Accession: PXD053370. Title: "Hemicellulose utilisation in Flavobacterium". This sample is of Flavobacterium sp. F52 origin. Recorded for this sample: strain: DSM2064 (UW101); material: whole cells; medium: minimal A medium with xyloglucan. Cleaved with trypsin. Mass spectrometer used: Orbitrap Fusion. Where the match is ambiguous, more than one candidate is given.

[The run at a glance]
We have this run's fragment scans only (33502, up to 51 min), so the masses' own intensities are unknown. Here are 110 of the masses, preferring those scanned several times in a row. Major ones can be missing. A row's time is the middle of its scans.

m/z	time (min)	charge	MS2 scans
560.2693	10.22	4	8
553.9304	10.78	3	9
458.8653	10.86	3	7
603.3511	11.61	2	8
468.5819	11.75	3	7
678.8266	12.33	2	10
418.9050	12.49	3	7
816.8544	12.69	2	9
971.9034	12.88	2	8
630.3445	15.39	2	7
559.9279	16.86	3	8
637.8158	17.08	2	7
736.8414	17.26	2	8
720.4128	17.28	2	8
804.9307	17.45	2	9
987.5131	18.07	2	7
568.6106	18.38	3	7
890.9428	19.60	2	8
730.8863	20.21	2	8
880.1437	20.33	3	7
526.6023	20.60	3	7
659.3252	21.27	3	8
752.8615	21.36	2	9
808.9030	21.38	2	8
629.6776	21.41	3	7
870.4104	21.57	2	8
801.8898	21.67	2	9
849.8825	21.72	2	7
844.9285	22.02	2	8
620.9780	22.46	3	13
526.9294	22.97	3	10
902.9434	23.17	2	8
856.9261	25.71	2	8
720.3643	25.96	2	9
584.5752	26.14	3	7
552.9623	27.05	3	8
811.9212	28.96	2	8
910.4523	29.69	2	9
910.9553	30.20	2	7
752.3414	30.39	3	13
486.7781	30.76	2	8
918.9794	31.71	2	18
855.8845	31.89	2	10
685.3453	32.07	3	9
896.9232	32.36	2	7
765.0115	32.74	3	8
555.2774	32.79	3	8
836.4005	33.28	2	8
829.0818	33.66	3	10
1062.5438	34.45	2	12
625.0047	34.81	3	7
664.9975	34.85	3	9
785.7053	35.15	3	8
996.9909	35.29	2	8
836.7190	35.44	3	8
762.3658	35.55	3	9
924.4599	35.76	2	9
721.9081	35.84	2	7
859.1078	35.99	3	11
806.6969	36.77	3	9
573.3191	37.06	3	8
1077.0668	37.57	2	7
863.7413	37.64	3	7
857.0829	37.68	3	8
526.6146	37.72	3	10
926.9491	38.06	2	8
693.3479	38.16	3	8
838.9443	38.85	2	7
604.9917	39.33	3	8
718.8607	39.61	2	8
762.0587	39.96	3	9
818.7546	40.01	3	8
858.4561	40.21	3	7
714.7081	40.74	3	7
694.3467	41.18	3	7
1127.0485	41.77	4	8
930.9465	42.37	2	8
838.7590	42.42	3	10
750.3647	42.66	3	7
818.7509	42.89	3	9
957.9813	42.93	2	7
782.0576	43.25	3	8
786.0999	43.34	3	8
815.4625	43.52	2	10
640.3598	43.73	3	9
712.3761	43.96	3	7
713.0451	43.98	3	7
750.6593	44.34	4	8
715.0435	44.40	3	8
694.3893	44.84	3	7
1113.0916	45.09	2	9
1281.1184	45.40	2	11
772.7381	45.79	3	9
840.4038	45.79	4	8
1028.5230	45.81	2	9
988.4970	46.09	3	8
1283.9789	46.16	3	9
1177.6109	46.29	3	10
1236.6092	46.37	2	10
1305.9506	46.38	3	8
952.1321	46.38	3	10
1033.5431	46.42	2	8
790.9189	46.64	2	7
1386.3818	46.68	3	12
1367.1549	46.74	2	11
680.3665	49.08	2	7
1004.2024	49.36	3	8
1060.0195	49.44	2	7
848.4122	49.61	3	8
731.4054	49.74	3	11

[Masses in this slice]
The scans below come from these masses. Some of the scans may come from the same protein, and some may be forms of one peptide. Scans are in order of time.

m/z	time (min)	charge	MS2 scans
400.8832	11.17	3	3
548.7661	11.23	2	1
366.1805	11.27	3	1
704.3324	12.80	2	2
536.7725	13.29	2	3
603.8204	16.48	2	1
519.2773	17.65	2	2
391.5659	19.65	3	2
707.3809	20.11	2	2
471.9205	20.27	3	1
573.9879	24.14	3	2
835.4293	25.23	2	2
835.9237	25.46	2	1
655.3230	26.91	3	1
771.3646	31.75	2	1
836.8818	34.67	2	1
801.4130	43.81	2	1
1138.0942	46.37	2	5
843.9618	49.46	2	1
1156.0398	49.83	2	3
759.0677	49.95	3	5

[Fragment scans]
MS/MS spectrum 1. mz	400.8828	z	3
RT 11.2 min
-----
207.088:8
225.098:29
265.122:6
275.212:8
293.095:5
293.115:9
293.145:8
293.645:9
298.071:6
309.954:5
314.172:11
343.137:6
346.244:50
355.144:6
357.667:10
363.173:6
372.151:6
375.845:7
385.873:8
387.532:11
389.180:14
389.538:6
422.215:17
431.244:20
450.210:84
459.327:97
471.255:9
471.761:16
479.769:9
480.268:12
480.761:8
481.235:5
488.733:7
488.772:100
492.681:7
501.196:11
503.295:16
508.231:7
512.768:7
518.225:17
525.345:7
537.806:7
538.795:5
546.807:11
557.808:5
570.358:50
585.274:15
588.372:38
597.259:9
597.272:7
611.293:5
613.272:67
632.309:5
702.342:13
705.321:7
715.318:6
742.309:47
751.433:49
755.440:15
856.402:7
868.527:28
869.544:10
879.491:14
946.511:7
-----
Plausible peptides:
  SHPQYEIAKK [99%]
Protein: O-succinylhomoserine sulfhydrylase (metZ, A0A444W336, Flavobacterium anhuiense)
Identified fragments: 275.21 (y2), 346.24 (y3), 459.33 (y4), 588.37 (y5), 751.43 (y6), 879.49 (y7), 488.77 (y8^2), 225.10 (b2), 450.21 (b4), 613.27 (b5), 742.31 (b6), 570.36 (y5-18), 431.24 (y7-18^2), 479.77 (y8-18^2), 480.27 (y8-17^2), 207.09 (b2-18), 422.22 (a4), 585.27 (a5), 293.12 (internal YE), 314.17 (internal EIA), 389.18 (internal PQY), 518.23 (internal PQYE), 702.34 (internal PQYEIA)

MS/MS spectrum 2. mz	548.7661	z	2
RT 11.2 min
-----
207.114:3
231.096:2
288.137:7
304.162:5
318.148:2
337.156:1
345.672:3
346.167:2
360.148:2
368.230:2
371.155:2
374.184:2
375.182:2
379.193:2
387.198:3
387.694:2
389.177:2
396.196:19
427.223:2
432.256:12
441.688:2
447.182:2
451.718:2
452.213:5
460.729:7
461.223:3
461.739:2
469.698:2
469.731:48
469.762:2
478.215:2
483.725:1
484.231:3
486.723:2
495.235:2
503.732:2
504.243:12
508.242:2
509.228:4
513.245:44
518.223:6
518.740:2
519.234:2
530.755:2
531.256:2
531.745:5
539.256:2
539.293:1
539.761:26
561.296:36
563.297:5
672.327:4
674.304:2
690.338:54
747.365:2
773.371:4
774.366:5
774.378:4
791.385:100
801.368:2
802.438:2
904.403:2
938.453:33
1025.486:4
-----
Plausible peptides:
  ASFTEEKER [99%]
Protein: O-succinylhomoserine sulfhydrylase (metZ, A0A444W336, Flavobacterium anhuiense)
Identified fragments: 304.16 (y2), 432.26 (y3), 561.30 (y4), 690.34 (y5), 345.67 (y5^2), 791.39 (y6), 396.20 (y6^2), 938.45 (y7), 469.73 (y7^2), 1025.49 (y8), 513.25 (y8^2), 672.33 (y5-18), 337.16 (y5-17^2), 773.37 (y6-18), 774.37 (y6-17), 460.73 (y7-18^2), 504.24 (y8-18^2), 389.18 (b4-18), 518.22 (b5-18), 904.40 (b8-18), 539.76 (precursor-18^2), 231.10 (internal TE), 774.38 (y6-18 isotope)

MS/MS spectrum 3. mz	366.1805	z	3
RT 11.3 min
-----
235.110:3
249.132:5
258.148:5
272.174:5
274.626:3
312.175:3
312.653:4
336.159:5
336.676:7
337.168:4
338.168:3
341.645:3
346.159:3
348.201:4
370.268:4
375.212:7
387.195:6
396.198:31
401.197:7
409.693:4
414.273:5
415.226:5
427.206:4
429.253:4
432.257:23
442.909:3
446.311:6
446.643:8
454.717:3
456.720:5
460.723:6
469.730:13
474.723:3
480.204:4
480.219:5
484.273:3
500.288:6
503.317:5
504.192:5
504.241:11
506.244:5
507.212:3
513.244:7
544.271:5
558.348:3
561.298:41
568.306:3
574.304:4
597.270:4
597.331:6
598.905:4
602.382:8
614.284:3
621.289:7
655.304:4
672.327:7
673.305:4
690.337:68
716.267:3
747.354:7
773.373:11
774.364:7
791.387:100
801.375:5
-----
The same neutral mass as scan 2, at another charge and at about the same time. Shared peaks include scan 2's y3, y4, y5, y6, y6^2, y7^2 and y8^2.
Plausible peptides:
  ASFTEEKER [99%]
Protein: O-succinylhomoserine sulfhydrylase (metZ, A0A444W336, Flavobacterium anhuiense)
Identified fragments: 432.26 (y3), 561.30 (y4), 690.34 (y5), 791.39 (y6), 396.20 (y6^2), 469.73 (y7^2), 513.24 (y8^2), 415.23 (y3-17), 544.27 (y4-17), 672.33 (y5-18), 673.31 (y5-17), 773.37 (y6-18), 774.36 (y6-17), 387.20 (y6-18^2), 460.72 (y7-18^2), 504.24 (y8-18^2)

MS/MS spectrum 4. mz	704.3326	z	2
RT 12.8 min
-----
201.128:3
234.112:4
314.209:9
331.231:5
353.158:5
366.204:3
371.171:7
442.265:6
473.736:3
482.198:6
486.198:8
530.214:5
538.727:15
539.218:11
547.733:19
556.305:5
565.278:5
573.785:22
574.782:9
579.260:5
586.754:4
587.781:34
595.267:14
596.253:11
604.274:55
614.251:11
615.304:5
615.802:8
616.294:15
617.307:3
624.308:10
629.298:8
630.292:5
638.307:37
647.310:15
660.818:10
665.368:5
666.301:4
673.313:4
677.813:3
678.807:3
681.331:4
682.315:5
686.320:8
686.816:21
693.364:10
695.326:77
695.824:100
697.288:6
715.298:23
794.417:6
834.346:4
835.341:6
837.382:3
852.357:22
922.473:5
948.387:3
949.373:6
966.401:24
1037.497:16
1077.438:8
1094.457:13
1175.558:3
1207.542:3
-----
Plausible peptides:
  SLLQNHTQDHTN [99%]
Identified fragments: 486.20 (y4), 614.25 (y5), 715.30 (y6), 852.36 (y7), 966.40 (y8), 1094.46 (y9), 547.73 (y9^2), 1207.54 (y10), 604.27 (y10^2), 660.82 (y11^2), 314.21 (b3), 442.27 (b4), 556.31 (b5), 693.36 (b6), 794.42 (b7), 922.47 (b8), 1037.50 (b9), 587.78 (b10^2), 638.31 (b11^2), 353.16 (y3-18), 697.29 (y6-18), 834.35 (y7-18), 948.39 (y8-18), 949.37 (y8-17), 1077.44 (y9-17), 538.73 (y9-18^2), 539.22 (y9-17^2), 595.27 (y10-18^2), 629.30 (b11-18^2), 665.37 (a6), 695.33 (precursor-18^2), 695.82 (precursor-17^2), 482.20 (internal HTQD)

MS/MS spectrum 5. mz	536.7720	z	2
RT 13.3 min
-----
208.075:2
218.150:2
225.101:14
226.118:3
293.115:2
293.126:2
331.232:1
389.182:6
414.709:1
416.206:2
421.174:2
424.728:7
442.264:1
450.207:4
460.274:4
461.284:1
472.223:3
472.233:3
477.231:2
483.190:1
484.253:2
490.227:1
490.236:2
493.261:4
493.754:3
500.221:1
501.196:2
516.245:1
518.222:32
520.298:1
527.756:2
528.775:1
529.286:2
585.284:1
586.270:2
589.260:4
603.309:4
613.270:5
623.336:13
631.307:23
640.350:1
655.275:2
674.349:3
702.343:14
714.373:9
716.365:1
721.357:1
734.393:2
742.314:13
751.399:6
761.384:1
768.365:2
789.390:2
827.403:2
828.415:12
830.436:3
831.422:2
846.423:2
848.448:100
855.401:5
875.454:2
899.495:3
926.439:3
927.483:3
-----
Against scan 1, the neutral mass is about 128.10 Da lighter. Shared peaks include that scan's b2, b4, b5 and b6. Moved by the same mass: scan 1's y3 to 218.15 (y2 here), y4 to 331.23 (y3 here), y5 to 460.27 (y4 here), y6 to 623.34 (y5 here), y7 to 751.40 (y6 here).
Plausible peptides:
  SHPQYEIAK [99%]
Protein: O-succinylhomoserine sulfhydrylase (metZ, A0A444W336, Flavobacterium anhuiense)
Identified fragments: 218.15 (y2), 331.23 (y3), 460.27 (y4), 623.34 (y5), 751.40 (y6), 848.45 (y7), 424.73 (y7^2), 493.26 (y8^2), 225.10 (b2), 450.21 (b4), 613.27 (b5), 742.31 (b6), 855.40 (b7), 926.44 (b8), 442.26 (y4-18), 830.44 (y7-18), 831.42 (y7-17), 484.25 (y8-18^2), 827.40 (a7), 226.12 (internal PQ), 293.12 (internal YE), 389.18 (internal PQY), 421.17 (internal QYE), 477.23 (internal YEIA), 518.22 (internal PQYE), 631.31 (internal PQYEI), 702.34 (internal PQYEIA)

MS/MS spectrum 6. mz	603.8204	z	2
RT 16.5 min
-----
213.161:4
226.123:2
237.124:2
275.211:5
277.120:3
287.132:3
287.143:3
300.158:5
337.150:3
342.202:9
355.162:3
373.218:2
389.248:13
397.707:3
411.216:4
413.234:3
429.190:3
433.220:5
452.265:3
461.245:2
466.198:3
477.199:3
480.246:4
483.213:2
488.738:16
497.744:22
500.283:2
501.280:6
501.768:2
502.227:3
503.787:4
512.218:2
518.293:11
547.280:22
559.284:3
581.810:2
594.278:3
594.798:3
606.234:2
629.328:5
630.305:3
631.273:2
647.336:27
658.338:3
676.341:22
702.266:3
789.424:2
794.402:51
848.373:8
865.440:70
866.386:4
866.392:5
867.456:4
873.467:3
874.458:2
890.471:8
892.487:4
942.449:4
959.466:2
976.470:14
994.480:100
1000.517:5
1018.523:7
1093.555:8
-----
Plausible peptides:
  LVEAFEENKK [99%]
Identified fragments: 275.21 (y2), 389.25 (y3), 518.29 (y4), 647.34 (y5), 794.40 (y6), 397.71 (y6^2), 865.44 (y7), 433.22 (y7^2), 994.48 (y8), 497.74 (y8^2), 1093.56 (y9), 547.28 (y9^2), 213.16 (b2), 342.20 (b3), 413.23 (b4), 500.28 (y4-18), 629.33 (y5-18), 630.31 (y5-17), 976.47 (y8-18), 488.74 (y8-18^2), 277.12 (internal FE), 477.20 (internal EAFE)

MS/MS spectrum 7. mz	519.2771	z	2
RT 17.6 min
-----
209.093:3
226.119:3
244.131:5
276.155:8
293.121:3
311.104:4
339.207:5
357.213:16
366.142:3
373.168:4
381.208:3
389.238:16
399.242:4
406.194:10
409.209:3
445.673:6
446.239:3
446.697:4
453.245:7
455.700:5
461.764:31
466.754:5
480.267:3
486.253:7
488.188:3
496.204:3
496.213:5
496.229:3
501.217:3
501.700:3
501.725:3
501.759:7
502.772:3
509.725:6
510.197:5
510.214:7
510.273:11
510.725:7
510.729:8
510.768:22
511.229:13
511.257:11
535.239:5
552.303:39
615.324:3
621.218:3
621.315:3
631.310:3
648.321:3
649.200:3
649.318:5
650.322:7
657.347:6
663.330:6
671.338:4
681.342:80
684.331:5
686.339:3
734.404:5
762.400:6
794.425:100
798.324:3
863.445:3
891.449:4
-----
Plausible peptides:
  DKIEYLEK [99%]
Protein: XRE family transcriptional regulator (NU08_2564, A0A444VYC3, Flavobacterium anhuiense)
Identified fragments: 276.16 (y2), 389.24 (y3), 552.30 (y4), 681.34 (y5), 794.43 (y6), 461.76 (y7^2), 244.13 (b2), 357.21 (b3), 486.25 (b4), 649.32 (b5), 762.40 (b6), 891.45 (b7), 663.33 (y5-18), 453.25 (y7-17^2), 226.12 (b2-18), 339.21 (b3-18), 631.31 (b5-18), 734.40 (a6), 863.45 (a7), 510.27 (precursor-18^2), 510.77 (precursor-17^2), 406.19 (internal IEY), 535.24 (internal EYLE)

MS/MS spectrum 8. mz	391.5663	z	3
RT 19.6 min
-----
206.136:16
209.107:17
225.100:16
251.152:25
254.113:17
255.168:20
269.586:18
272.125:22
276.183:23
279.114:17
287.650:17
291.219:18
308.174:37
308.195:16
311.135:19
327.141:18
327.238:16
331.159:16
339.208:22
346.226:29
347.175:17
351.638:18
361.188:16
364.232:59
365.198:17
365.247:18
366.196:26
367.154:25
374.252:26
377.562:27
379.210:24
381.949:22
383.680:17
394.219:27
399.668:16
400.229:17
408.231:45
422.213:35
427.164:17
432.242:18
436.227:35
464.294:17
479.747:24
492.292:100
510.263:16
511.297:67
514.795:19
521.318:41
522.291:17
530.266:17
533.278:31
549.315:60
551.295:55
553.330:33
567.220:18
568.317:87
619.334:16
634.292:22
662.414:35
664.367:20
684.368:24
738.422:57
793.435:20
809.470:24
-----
Plausible peptides:
  HILAGLGHLNK [99%]
Identified fragments: 511.30 (y4), 568.32 (y5), 738.42 (y7), 809.47 (y8), 251.15 (b2), 364.23 (b3), 492.29 (b5), 400.23 (b8^2), 551.30 (y5-17), 664.37 (y6-17), 346.23 (b3-18), 464.29 (a5), 422.21 (internal GHLN)

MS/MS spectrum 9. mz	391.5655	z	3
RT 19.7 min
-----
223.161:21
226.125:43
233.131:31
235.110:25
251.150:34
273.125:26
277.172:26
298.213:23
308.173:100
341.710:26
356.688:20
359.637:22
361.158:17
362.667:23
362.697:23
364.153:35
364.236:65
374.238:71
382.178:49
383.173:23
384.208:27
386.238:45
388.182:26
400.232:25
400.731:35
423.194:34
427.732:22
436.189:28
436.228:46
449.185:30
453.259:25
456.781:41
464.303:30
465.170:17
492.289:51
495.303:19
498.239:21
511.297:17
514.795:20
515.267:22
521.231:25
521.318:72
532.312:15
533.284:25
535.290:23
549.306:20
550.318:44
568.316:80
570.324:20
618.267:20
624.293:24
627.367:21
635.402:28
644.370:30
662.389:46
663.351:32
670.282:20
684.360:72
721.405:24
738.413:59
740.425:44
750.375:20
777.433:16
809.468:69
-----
The same precursor as scan 8 and at about the same time. Recurring here: scan 8's b2, b3, b5, b8^2, y4, y5, y7 and y8.
Plausible peptides:
  HILAGLGHLNK [99%]
Identified fragments: 374.24 (y3), 511.30 (y4), 568.32 (y5), 738.41 (y7), 809.47 (y8), 251.15 (b2), 364.24 (b3), 492.29 (b5), 662.39 (b7), 400.23 (b8^2), 456.78 (b9^2), 721.41 (y7-17), 453.26 (y9-17^2), 298.21 (internal ILA), 308.17 (internal LGH)

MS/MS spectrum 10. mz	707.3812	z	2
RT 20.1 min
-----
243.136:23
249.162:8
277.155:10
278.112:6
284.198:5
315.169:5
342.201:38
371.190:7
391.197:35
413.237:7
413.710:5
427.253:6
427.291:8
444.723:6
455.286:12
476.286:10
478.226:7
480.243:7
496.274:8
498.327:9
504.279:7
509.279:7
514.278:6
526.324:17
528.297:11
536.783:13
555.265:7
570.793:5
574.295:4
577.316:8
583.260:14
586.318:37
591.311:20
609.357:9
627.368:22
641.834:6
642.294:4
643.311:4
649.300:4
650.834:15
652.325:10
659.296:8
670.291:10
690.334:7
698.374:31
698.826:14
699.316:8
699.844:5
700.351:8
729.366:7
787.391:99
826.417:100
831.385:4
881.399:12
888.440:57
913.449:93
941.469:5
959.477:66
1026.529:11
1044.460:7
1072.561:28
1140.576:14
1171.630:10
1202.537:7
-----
Plausible peptides:
  IEVLATPEEERK [99%]
Identified fragments: 690.33 (y5), 787.39 (y6), 888.44 (y7), 444.72 (y7^2), 959.48 (y8), 480.24 (y8^2), 1072.56 (y9), 536.78 (y9^2), 1171.63 (y10), 586.32 (y10^2), 650.83 (y11^2), 243.14 (b2), 342.20 (b3), 455.29 (b4), 526.32 (b5), 627.37 (b6), 941.47 (y8-18), 577.32 (y10-18^2), 641.83 (y11-18^2), 609.36 (b6-18), 427.29 (a4), 498.33 (a5), 698.37 (precursor-18^2), 284.20 (internal VLA), 413.24 (internal EVLA)

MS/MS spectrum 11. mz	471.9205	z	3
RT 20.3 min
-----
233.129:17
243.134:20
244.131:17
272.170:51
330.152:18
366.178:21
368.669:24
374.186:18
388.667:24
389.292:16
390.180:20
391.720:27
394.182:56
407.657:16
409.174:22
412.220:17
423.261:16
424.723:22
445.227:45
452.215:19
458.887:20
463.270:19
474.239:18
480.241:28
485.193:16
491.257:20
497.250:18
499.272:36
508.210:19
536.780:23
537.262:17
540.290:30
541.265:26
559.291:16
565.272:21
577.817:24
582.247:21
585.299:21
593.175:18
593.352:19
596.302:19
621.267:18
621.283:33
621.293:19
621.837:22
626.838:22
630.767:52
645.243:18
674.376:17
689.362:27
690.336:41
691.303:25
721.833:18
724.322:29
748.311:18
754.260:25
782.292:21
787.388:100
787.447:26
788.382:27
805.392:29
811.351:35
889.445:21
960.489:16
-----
The same neutral mass as scan 10, at another charge and at about the same time. Recurring here: that scan's b2, y5, y6, y8^2 and y9^2.
Plausible peptides:
  IEVLATPEEERK [90%]
Identified fragments: 690.34 (y5), 787.39 (y6), 480.24 (y8^2), 536.78 (y9^2), 243.13 (b2)

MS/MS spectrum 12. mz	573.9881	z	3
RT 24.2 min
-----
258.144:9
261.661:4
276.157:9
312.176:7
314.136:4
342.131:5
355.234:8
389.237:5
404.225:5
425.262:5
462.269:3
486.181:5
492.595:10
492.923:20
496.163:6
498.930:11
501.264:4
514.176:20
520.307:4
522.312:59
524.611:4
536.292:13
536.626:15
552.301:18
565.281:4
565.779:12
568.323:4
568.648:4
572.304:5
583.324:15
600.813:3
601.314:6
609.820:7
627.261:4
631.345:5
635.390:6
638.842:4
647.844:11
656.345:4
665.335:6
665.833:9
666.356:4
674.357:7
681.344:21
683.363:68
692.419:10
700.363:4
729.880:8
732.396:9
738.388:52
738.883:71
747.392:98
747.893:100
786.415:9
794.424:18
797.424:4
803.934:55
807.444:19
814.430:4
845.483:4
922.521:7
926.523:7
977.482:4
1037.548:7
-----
Against scan 7, this peptide measures about 682.40 Da heavier. Recurring here: that scan's y2, y3, y4, y5 and y6. Moved by the same mass: scan 7's b2 to 926.52 (b8 here).
Plausible peptides:
  LLQAEKDKIEYLEK [99%]
Protein: XRE family transcriptional regulator (NU08_2564, A0A444VYC3, Flavobacterium anhuiense)
Identified fragments: 276.16 (y2), 389.24 (y3), 552.30 (y4), 681.34 (y5), 794.42 (y6), 922.52 (y7), 1037.55 (y8), 583.32 (y9^2), 647.84 (y10^2), 683.36 (y11^2), 747.39 (y12^2), 803.93 (y13^2), 536.29 (y13^3), 355.23 (b3), 926.52 (b8), 520.31 (b9^2), 666.36 (b11^2), 258.14 (y2-18), 638.84 (y10-18^2), 674.36 (y11-18^2), 738.39 (y12-18^2), 738.88 (y12-17^2), 501.26 (internal EKDK), 536.63 (y13^3 isotope), 747.89 (y12^2 isotope)

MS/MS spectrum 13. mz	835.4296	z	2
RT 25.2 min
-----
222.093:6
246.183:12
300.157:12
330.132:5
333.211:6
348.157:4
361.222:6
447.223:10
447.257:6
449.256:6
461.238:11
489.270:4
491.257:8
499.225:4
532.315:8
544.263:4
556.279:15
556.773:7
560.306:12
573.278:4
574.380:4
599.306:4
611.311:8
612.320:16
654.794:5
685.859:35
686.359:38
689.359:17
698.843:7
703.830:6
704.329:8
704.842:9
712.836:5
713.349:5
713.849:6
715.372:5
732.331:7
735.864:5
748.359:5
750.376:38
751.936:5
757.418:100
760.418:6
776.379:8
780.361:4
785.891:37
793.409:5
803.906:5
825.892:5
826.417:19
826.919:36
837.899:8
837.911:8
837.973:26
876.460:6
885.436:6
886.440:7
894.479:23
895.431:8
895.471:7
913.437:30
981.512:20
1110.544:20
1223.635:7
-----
Plausible peptides:
  VAEFLESHPNVNSVK [99%]
Protein: O-succinylhomoserine sulfhydrylase (metZ, A0A444W336, Flavobacterium anhuiense)
Identified fragments: 246.18 (y2), 333.21 (y3), 447.26 (y4), 757.42 (y7), 894.48 (y8), 981.51 (y9), 491.26 (y9^2), 1110.54 (y10), 1223.64 (y11), 612.32 (y11^2), 685.86 (y12^2), 750.38 (y13^2), 785.89 (y14^2), 300.16 (b3), 447.22 (b4), 560.31 (b5), 689.36 (b6), 776.38 (b7), 913.44 (b8), 712.84 (b13^2), 876.46 (y8-18), 895.43 (b8-18), 703.83 (b13-18^2), 704.33 (b13-17^2), 532.32 (a5), 826.42 (precursor-18^2), 826.92 (precursor-17^2), 348.16 (internal AEF), 461.24 (internal AEFL), 611.31 (internal PNVNSV), 686.36 (y12^2 isotope)

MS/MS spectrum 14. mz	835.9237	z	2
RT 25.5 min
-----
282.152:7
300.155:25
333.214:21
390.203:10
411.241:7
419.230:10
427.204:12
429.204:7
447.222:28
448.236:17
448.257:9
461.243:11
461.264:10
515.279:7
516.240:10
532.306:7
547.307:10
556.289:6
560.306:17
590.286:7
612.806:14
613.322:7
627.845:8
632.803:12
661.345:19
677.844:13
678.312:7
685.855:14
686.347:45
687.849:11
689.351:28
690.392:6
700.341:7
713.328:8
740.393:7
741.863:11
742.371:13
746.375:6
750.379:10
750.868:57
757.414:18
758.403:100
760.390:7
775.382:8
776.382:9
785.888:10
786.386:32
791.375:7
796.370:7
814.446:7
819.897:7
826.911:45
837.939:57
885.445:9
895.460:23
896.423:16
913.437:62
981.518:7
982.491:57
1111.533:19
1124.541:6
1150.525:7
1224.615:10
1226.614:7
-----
Against scan 13, the neutral mass is about 0.99 Da heavier. The peaks in common include scan 13's b3, b4, b5, b6, b7, b8 and y3. Shifted by that mass, divided by the ion's charge: that scan's b13^2 to 713.33, y4 to 448.24, y7 to 758.40, y8 to 895.46, y9 to 982.49.
Plausible peptides:
  VAEFLESHPNVN[Deamidated]SVK [95%]
Protein: O-succinylhomoserine sulfhydrylase (metZ, A0A444W336, Flavobacterium anhuiense)
Identified fragments: 333.21 (y3), 448.24 (y4), 547.31 (y5), 661.35 (y6), 758.40 (y7), 895.46 (y8), 982.49 (y9), 1111.53 (y10), 1224.62 (y11), 612.81 (y11^2), 686.35 (y12^2), 750.87 (y13^2), 786.39 (y14^2), 300.16 (b3), 447.22 (b4), 560.31 (b5), 689.35 (b6), 776.38 (b7), 913.44 (b8), 1124.54 (b10), 713.33 (b13^2), 740.39 (y7-18), 741.86 (y13-18^2), 419.23 (a4), 885.45 (a8), 826.91 (precursor-18^2), 390.20 (internal EFL), 742.37 (y13-18^2 isotope)

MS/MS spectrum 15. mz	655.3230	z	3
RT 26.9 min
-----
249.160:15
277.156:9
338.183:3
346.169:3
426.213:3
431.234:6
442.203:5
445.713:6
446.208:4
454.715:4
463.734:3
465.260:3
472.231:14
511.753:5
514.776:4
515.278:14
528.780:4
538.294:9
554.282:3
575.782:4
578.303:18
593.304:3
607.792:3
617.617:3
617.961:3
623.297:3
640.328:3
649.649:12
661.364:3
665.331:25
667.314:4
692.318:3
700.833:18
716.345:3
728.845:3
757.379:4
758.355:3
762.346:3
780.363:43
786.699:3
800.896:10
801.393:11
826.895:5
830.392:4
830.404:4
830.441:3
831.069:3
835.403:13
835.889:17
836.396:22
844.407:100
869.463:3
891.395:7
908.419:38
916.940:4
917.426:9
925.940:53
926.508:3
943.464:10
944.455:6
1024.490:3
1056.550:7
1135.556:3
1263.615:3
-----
Plausible peptides:
  IYSSLHQNIQDSFNAAR [99%]
Identified fragments: 431.23 (y4), 578.30 (y5), 665.33 (y6), 780.36 (y7), 908.42 (y8), 454.72 (y8^2), 1135.56 (y10), 1263.62 (y11), 700.83 (y12^2), 757.38 (y13^2), 800.90 (y14^2), 844.41 (y15^2), 925.94 (y16^2), 277.16 (b2), 943.46 (b8), 472.23 (b8^2), 1056.55 (b9), 528.78 (b9^2), 762.35 (y7-18), 891.40 (y8-17), 445.71 (y8-18^2), 446.21 (y8-17^2), 623.30 (y11-18^2), 692.32 (y12-17^2), 835.40 (y15-18^2), 835.89 (y15-17^2), 916.94 (y16-18^2), 917.43 (y16-17^2), 758.36 (b13-18^2), 249.16 (a2), 649.65 (precursor-17^3), 338.18 (internal SLH), 801.39 (y14^2 isotope), 836.40 (y15-17^2 isotope)

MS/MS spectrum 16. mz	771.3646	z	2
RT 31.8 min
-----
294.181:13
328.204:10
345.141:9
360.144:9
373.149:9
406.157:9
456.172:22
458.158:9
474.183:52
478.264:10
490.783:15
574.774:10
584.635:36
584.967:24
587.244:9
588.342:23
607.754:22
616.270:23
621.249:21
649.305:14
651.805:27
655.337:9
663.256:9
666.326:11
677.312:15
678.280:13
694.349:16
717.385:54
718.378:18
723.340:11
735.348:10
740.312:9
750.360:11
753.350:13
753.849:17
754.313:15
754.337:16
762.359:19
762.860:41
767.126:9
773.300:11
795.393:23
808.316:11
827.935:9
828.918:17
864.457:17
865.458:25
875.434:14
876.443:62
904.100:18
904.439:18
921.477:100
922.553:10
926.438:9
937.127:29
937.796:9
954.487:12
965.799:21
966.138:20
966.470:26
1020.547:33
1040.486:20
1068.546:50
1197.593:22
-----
Plausible peptides:
  NTEEFGFETQAIR [99%]
Protein: O-succinylhomoserine sulfhydrylase (metZ, A0A444W336, Flavobacterium anhuiense)
Identified fragments: 588.34 (y5), 717.39 (y6), 864.46 (y7), 921.48 (y8), 1068.55 (y9), 1197.59 (y10), 345.14 (b3), 474.18 (b4), 621.25 (b5), 678.28 (b6), 904.44 (y8-17), 456.17 (b4-18), 808.32 (b7-17), 762.36 (precursor-18^2), 762.86 (precursor-17^2), 406.16 (internal EEF)

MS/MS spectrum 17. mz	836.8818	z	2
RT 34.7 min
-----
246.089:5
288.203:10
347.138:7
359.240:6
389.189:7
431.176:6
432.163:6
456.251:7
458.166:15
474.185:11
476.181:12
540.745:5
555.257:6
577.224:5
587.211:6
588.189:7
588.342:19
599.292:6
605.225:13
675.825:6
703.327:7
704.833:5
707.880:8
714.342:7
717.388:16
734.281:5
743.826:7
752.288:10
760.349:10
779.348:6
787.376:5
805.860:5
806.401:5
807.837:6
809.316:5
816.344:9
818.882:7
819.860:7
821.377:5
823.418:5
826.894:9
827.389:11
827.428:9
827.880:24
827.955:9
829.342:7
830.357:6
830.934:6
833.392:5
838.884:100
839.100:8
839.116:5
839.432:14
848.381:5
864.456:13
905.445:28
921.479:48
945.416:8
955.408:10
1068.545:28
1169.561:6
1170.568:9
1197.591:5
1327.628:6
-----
Relative to scan 16, this peptide measures about 131.03 Da heavier. The peaks in common include scan 16's y5, y6, y7, y8, y9 and y10. Shifted by that mass: that scan's b3 to 476.18 (b4 here), b4 to 605.23 (b5 here), b5 to 752.29 (b6 here), b6 to 809.32 (b7 here).
Plausible peptides:
  MNTEEFGFETQAIR [99%]
Protein: O-succinylhomoserine sulfhydrylase (metZ, A0A444W336, Flavobacterium anhuiense)
Identified fragments: 288.20 (y2), 359.24 (y3), 588.34 (y5), 717.39 (y6), 864.46 (y7), 921.48 (y8), 1068.55 (y9), 1197.59 (y10), 599.29 (y10^2), 714.34 (y12^2), 246.09 (b2), 347.14 (b3), 476.18 (b4), 605.23 (b5), 752.29 (b6), 809.32 (b7), 458.17 (b4-18), 587.21 (b5-18), 588.19 (b5-17), 734.28 (b6-18), 577.22 (a5), 827.88 (precursor-18^2), 474.19 (internal NTEE)

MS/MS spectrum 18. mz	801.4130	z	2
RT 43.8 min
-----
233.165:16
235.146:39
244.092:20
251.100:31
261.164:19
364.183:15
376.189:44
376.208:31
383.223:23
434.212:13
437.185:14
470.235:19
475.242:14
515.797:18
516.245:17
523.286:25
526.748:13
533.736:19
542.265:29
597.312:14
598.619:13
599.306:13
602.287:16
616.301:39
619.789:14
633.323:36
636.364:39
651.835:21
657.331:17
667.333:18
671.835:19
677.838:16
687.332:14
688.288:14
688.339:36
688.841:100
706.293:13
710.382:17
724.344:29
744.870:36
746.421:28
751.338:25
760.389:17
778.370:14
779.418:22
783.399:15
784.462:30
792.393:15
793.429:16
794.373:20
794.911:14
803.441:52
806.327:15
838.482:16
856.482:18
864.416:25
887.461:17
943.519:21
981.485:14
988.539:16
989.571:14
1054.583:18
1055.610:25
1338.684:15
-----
Plausible peptides:
  LFDGDLSAFLYNVK [90%]
Identified fragments: 523.29 (y4), 636.36 (y5), 1054.58 (y9), 744.87 (y13^2), 261.16 (b2), 376.19 (b3), 233.17 (a2), 792.39 (precursor-18^2)

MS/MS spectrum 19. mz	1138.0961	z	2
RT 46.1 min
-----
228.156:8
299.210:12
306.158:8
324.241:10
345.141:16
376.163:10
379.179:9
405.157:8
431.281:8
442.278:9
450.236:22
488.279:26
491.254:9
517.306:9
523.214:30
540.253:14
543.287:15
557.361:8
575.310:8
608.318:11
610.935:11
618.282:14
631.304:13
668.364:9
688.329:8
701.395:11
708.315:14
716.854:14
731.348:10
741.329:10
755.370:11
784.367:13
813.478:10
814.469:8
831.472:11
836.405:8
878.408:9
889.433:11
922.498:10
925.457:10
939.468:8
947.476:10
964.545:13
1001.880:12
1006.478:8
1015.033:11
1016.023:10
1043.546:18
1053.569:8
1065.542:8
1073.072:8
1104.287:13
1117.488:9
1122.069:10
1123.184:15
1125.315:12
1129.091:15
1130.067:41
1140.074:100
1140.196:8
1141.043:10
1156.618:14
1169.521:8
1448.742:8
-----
Plausible peptides:
  VAGVTESSFQLIDNINVGGQVK [90%]
Identified fragments: 488.28 (y5), 701.40 (y7), 814.47 (y8), 1043.55 (y10), 1156.62 (y11), 731.35 (b8), 878.41 (b9), 1006.48 (b10), 1016.02 (y19-17^2), 1129.09 (precursor-18^2)

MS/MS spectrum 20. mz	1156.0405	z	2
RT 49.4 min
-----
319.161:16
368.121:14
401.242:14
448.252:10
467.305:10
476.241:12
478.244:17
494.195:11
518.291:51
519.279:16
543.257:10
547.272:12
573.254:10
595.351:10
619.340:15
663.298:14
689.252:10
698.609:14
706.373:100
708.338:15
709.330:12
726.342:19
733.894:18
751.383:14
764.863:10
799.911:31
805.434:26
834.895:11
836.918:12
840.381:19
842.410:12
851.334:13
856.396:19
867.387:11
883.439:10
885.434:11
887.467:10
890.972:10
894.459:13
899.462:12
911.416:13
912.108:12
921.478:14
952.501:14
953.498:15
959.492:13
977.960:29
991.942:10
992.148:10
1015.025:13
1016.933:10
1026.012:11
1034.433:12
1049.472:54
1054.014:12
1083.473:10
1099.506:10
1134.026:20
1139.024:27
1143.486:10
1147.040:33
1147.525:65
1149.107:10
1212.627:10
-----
Plausible peptides:
  LTNFSYNSTDDTFVSTGTGGVK [99%]
Identified fragments: 518.29 (y6), 619.34 (y7), 706.37 (y8), 805.43 (y9), 952.50 (y10), 991.94 (y19^2), 1099.51 (y21^2), 476.24 (b4), 726.34 (b6), 840.38 (b7), 1143.49 (b10), 708.34 (b6-18), 448.25 (a4), 1147.04 (precursor-18^2), 1147.53 (precursor-17^2), 953.50 (y10 isotope)

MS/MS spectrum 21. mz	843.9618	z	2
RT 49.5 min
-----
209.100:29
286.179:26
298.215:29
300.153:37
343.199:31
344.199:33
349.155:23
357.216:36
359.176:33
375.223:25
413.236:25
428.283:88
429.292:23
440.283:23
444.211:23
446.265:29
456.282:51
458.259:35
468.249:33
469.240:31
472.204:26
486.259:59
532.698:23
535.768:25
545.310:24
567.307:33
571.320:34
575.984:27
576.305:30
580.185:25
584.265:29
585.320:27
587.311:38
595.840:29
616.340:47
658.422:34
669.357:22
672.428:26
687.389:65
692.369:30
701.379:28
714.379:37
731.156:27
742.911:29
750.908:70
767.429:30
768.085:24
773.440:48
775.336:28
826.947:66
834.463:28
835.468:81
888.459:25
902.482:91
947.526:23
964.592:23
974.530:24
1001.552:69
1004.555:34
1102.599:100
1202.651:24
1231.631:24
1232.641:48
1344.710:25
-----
Plausible peptides:
  VSVGLETVEDVIADLK [99%]
Protein: O-succinylhomoserine sulfhydrylase (metZ, A0A444W336, Flavobacterium anhuiense)
Identified fragments: 375.22 (y3), 446.27 (y4), 658.42 (y6), 773.44 (y7), 902.48 (y8), 1001.55 (y9), 1102.60 (y10), 1231.63 (y11), 1344.71 (y12), 701.38 (y13^2), 750.91 (y14^2), 286.18 (b3), 343.20 (b4), 456.28 (b5), 585.32 (b6), 357.22 (y3-18), 692.37 (y13-18^2), 567.31 (b6-18), 767.43 (b8-18), 300.15 (internal GLE)

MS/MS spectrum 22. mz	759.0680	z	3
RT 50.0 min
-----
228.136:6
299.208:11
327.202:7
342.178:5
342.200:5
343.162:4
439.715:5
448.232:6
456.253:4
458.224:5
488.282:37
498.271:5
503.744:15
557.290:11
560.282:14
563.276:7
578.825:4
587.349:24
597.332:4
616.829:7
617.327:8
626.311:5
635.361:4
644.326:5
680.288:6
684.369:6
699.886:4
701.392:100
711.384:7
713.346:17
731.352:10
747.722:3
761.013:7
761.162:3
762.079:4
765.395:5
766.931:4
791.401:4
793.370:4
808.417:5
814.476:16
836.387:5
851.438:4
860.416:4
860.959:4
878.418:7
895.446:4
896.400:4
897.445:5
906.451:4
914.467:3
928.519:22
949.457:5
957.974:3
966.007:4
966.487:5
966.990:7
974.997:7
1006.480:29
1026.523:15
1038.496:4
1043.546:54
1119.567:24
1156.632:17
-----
The same neutral mass as scan 19, in a different charge state, but 4 min later. Recurring here: that scan's b8, b9, b10, y5, y7, y8, y10 and y11.
Plausible peptides:
  VAGVTESSFQLIDNINVGGQVK [99%]
Identified fragments: 488.28 (y5), 587.35 (y6), 701.39 (y7), 814.48 (y8), 928.52 (y9), 1043.55 (y10), 1156.63 (y11), 578.83 (y11^2), 635.36 (y12^2), 975.00 (y18^2), 228.14 (b3), 327.20 (b4), 557.29 (b6), 644.33 (b7), 731.35 (b8), 878.42 (b9), 1006.48 (b10), 1119.57 (b11), 684.37 (y7-17), 456.25 (y9-17^2), 1026.52 (y10-17), 851.44 (y16-17^2), 966.49 (y18-17^2), 626.31 (b7-18), 713.35 (b8-18), 860.42 (b9-18), 299.21 (a4), 342.18 (internal NIN), 342.20 (internal LID), 343.16 (internal IDN), 966.99 (y18-17^2 isotope)

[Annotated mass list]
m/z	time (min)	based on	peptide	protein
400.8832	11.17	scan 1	SHPQYEIAKK	metZ
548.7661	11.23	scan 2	ASFTEEKER	metZ
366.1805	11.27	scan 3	ASFTEEKER	metZ
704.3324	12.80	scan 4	SLLQNHTQDHTN	-
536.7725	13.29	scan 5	SHPQYEIAK	metZ
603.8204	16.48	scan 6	LVEAFEENKK	-
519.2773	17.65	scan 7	DKIEYLEK	XRE family transcriptional regulator (A0A444VYC3)
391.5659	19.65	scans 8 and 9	HILAGLGHLNK	-
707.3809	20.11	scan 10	IEVLATPEEERK	-
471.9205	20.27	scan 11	IEVLATPEEERK	-
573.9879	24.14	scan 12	LLQAEKDKIEYLEK	XRE family transcriptional regulator (A0A444VYC3)
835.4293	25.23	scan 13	VAEFLESHPNVNSVK	metZ
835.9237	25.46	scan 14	VAEFLESHPNVN[Deamidated]SVK	metZ
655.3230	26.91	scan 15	IYSSLHQNIQDSFNAAR	-
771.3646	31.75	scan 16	NTEEFGFETQAIR	metZ
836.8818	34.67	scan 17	MNTEEFGFETQAIR	metZ
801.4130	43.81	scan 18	LFDGDLSAFLYNVK	-
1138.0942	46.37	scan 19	VAGVTESSFQLIDNINVGGQVK	-
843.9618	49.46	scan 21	VSVGLETVEDVIADLK	metZ
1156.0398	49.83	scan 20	LTNFSYNSTDDTFVSTGTGGVK	-
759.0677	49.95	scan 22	VAGVTESSFQLIDNINVGGQVK	-

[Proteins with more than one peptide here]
- Scans 1, 2, 3, 5, 13, 14, 16, 17 and 21: 7 peptides of O-succinylhomoserine sulfhydrylase (metZ, A0A444W336, Flavobacterium anhuiense). These scans cover residues 1-14, 45-53, 271-285, 291-300 and 371-386 of its 390 residues.
- Scans 7 and 12: 2 peptides of XRE family transcriptional regulator (NU08_2564, A0A444VYC3, Flavobacterium anhuiense). These scans cover residues 118-131 of its 136 residues.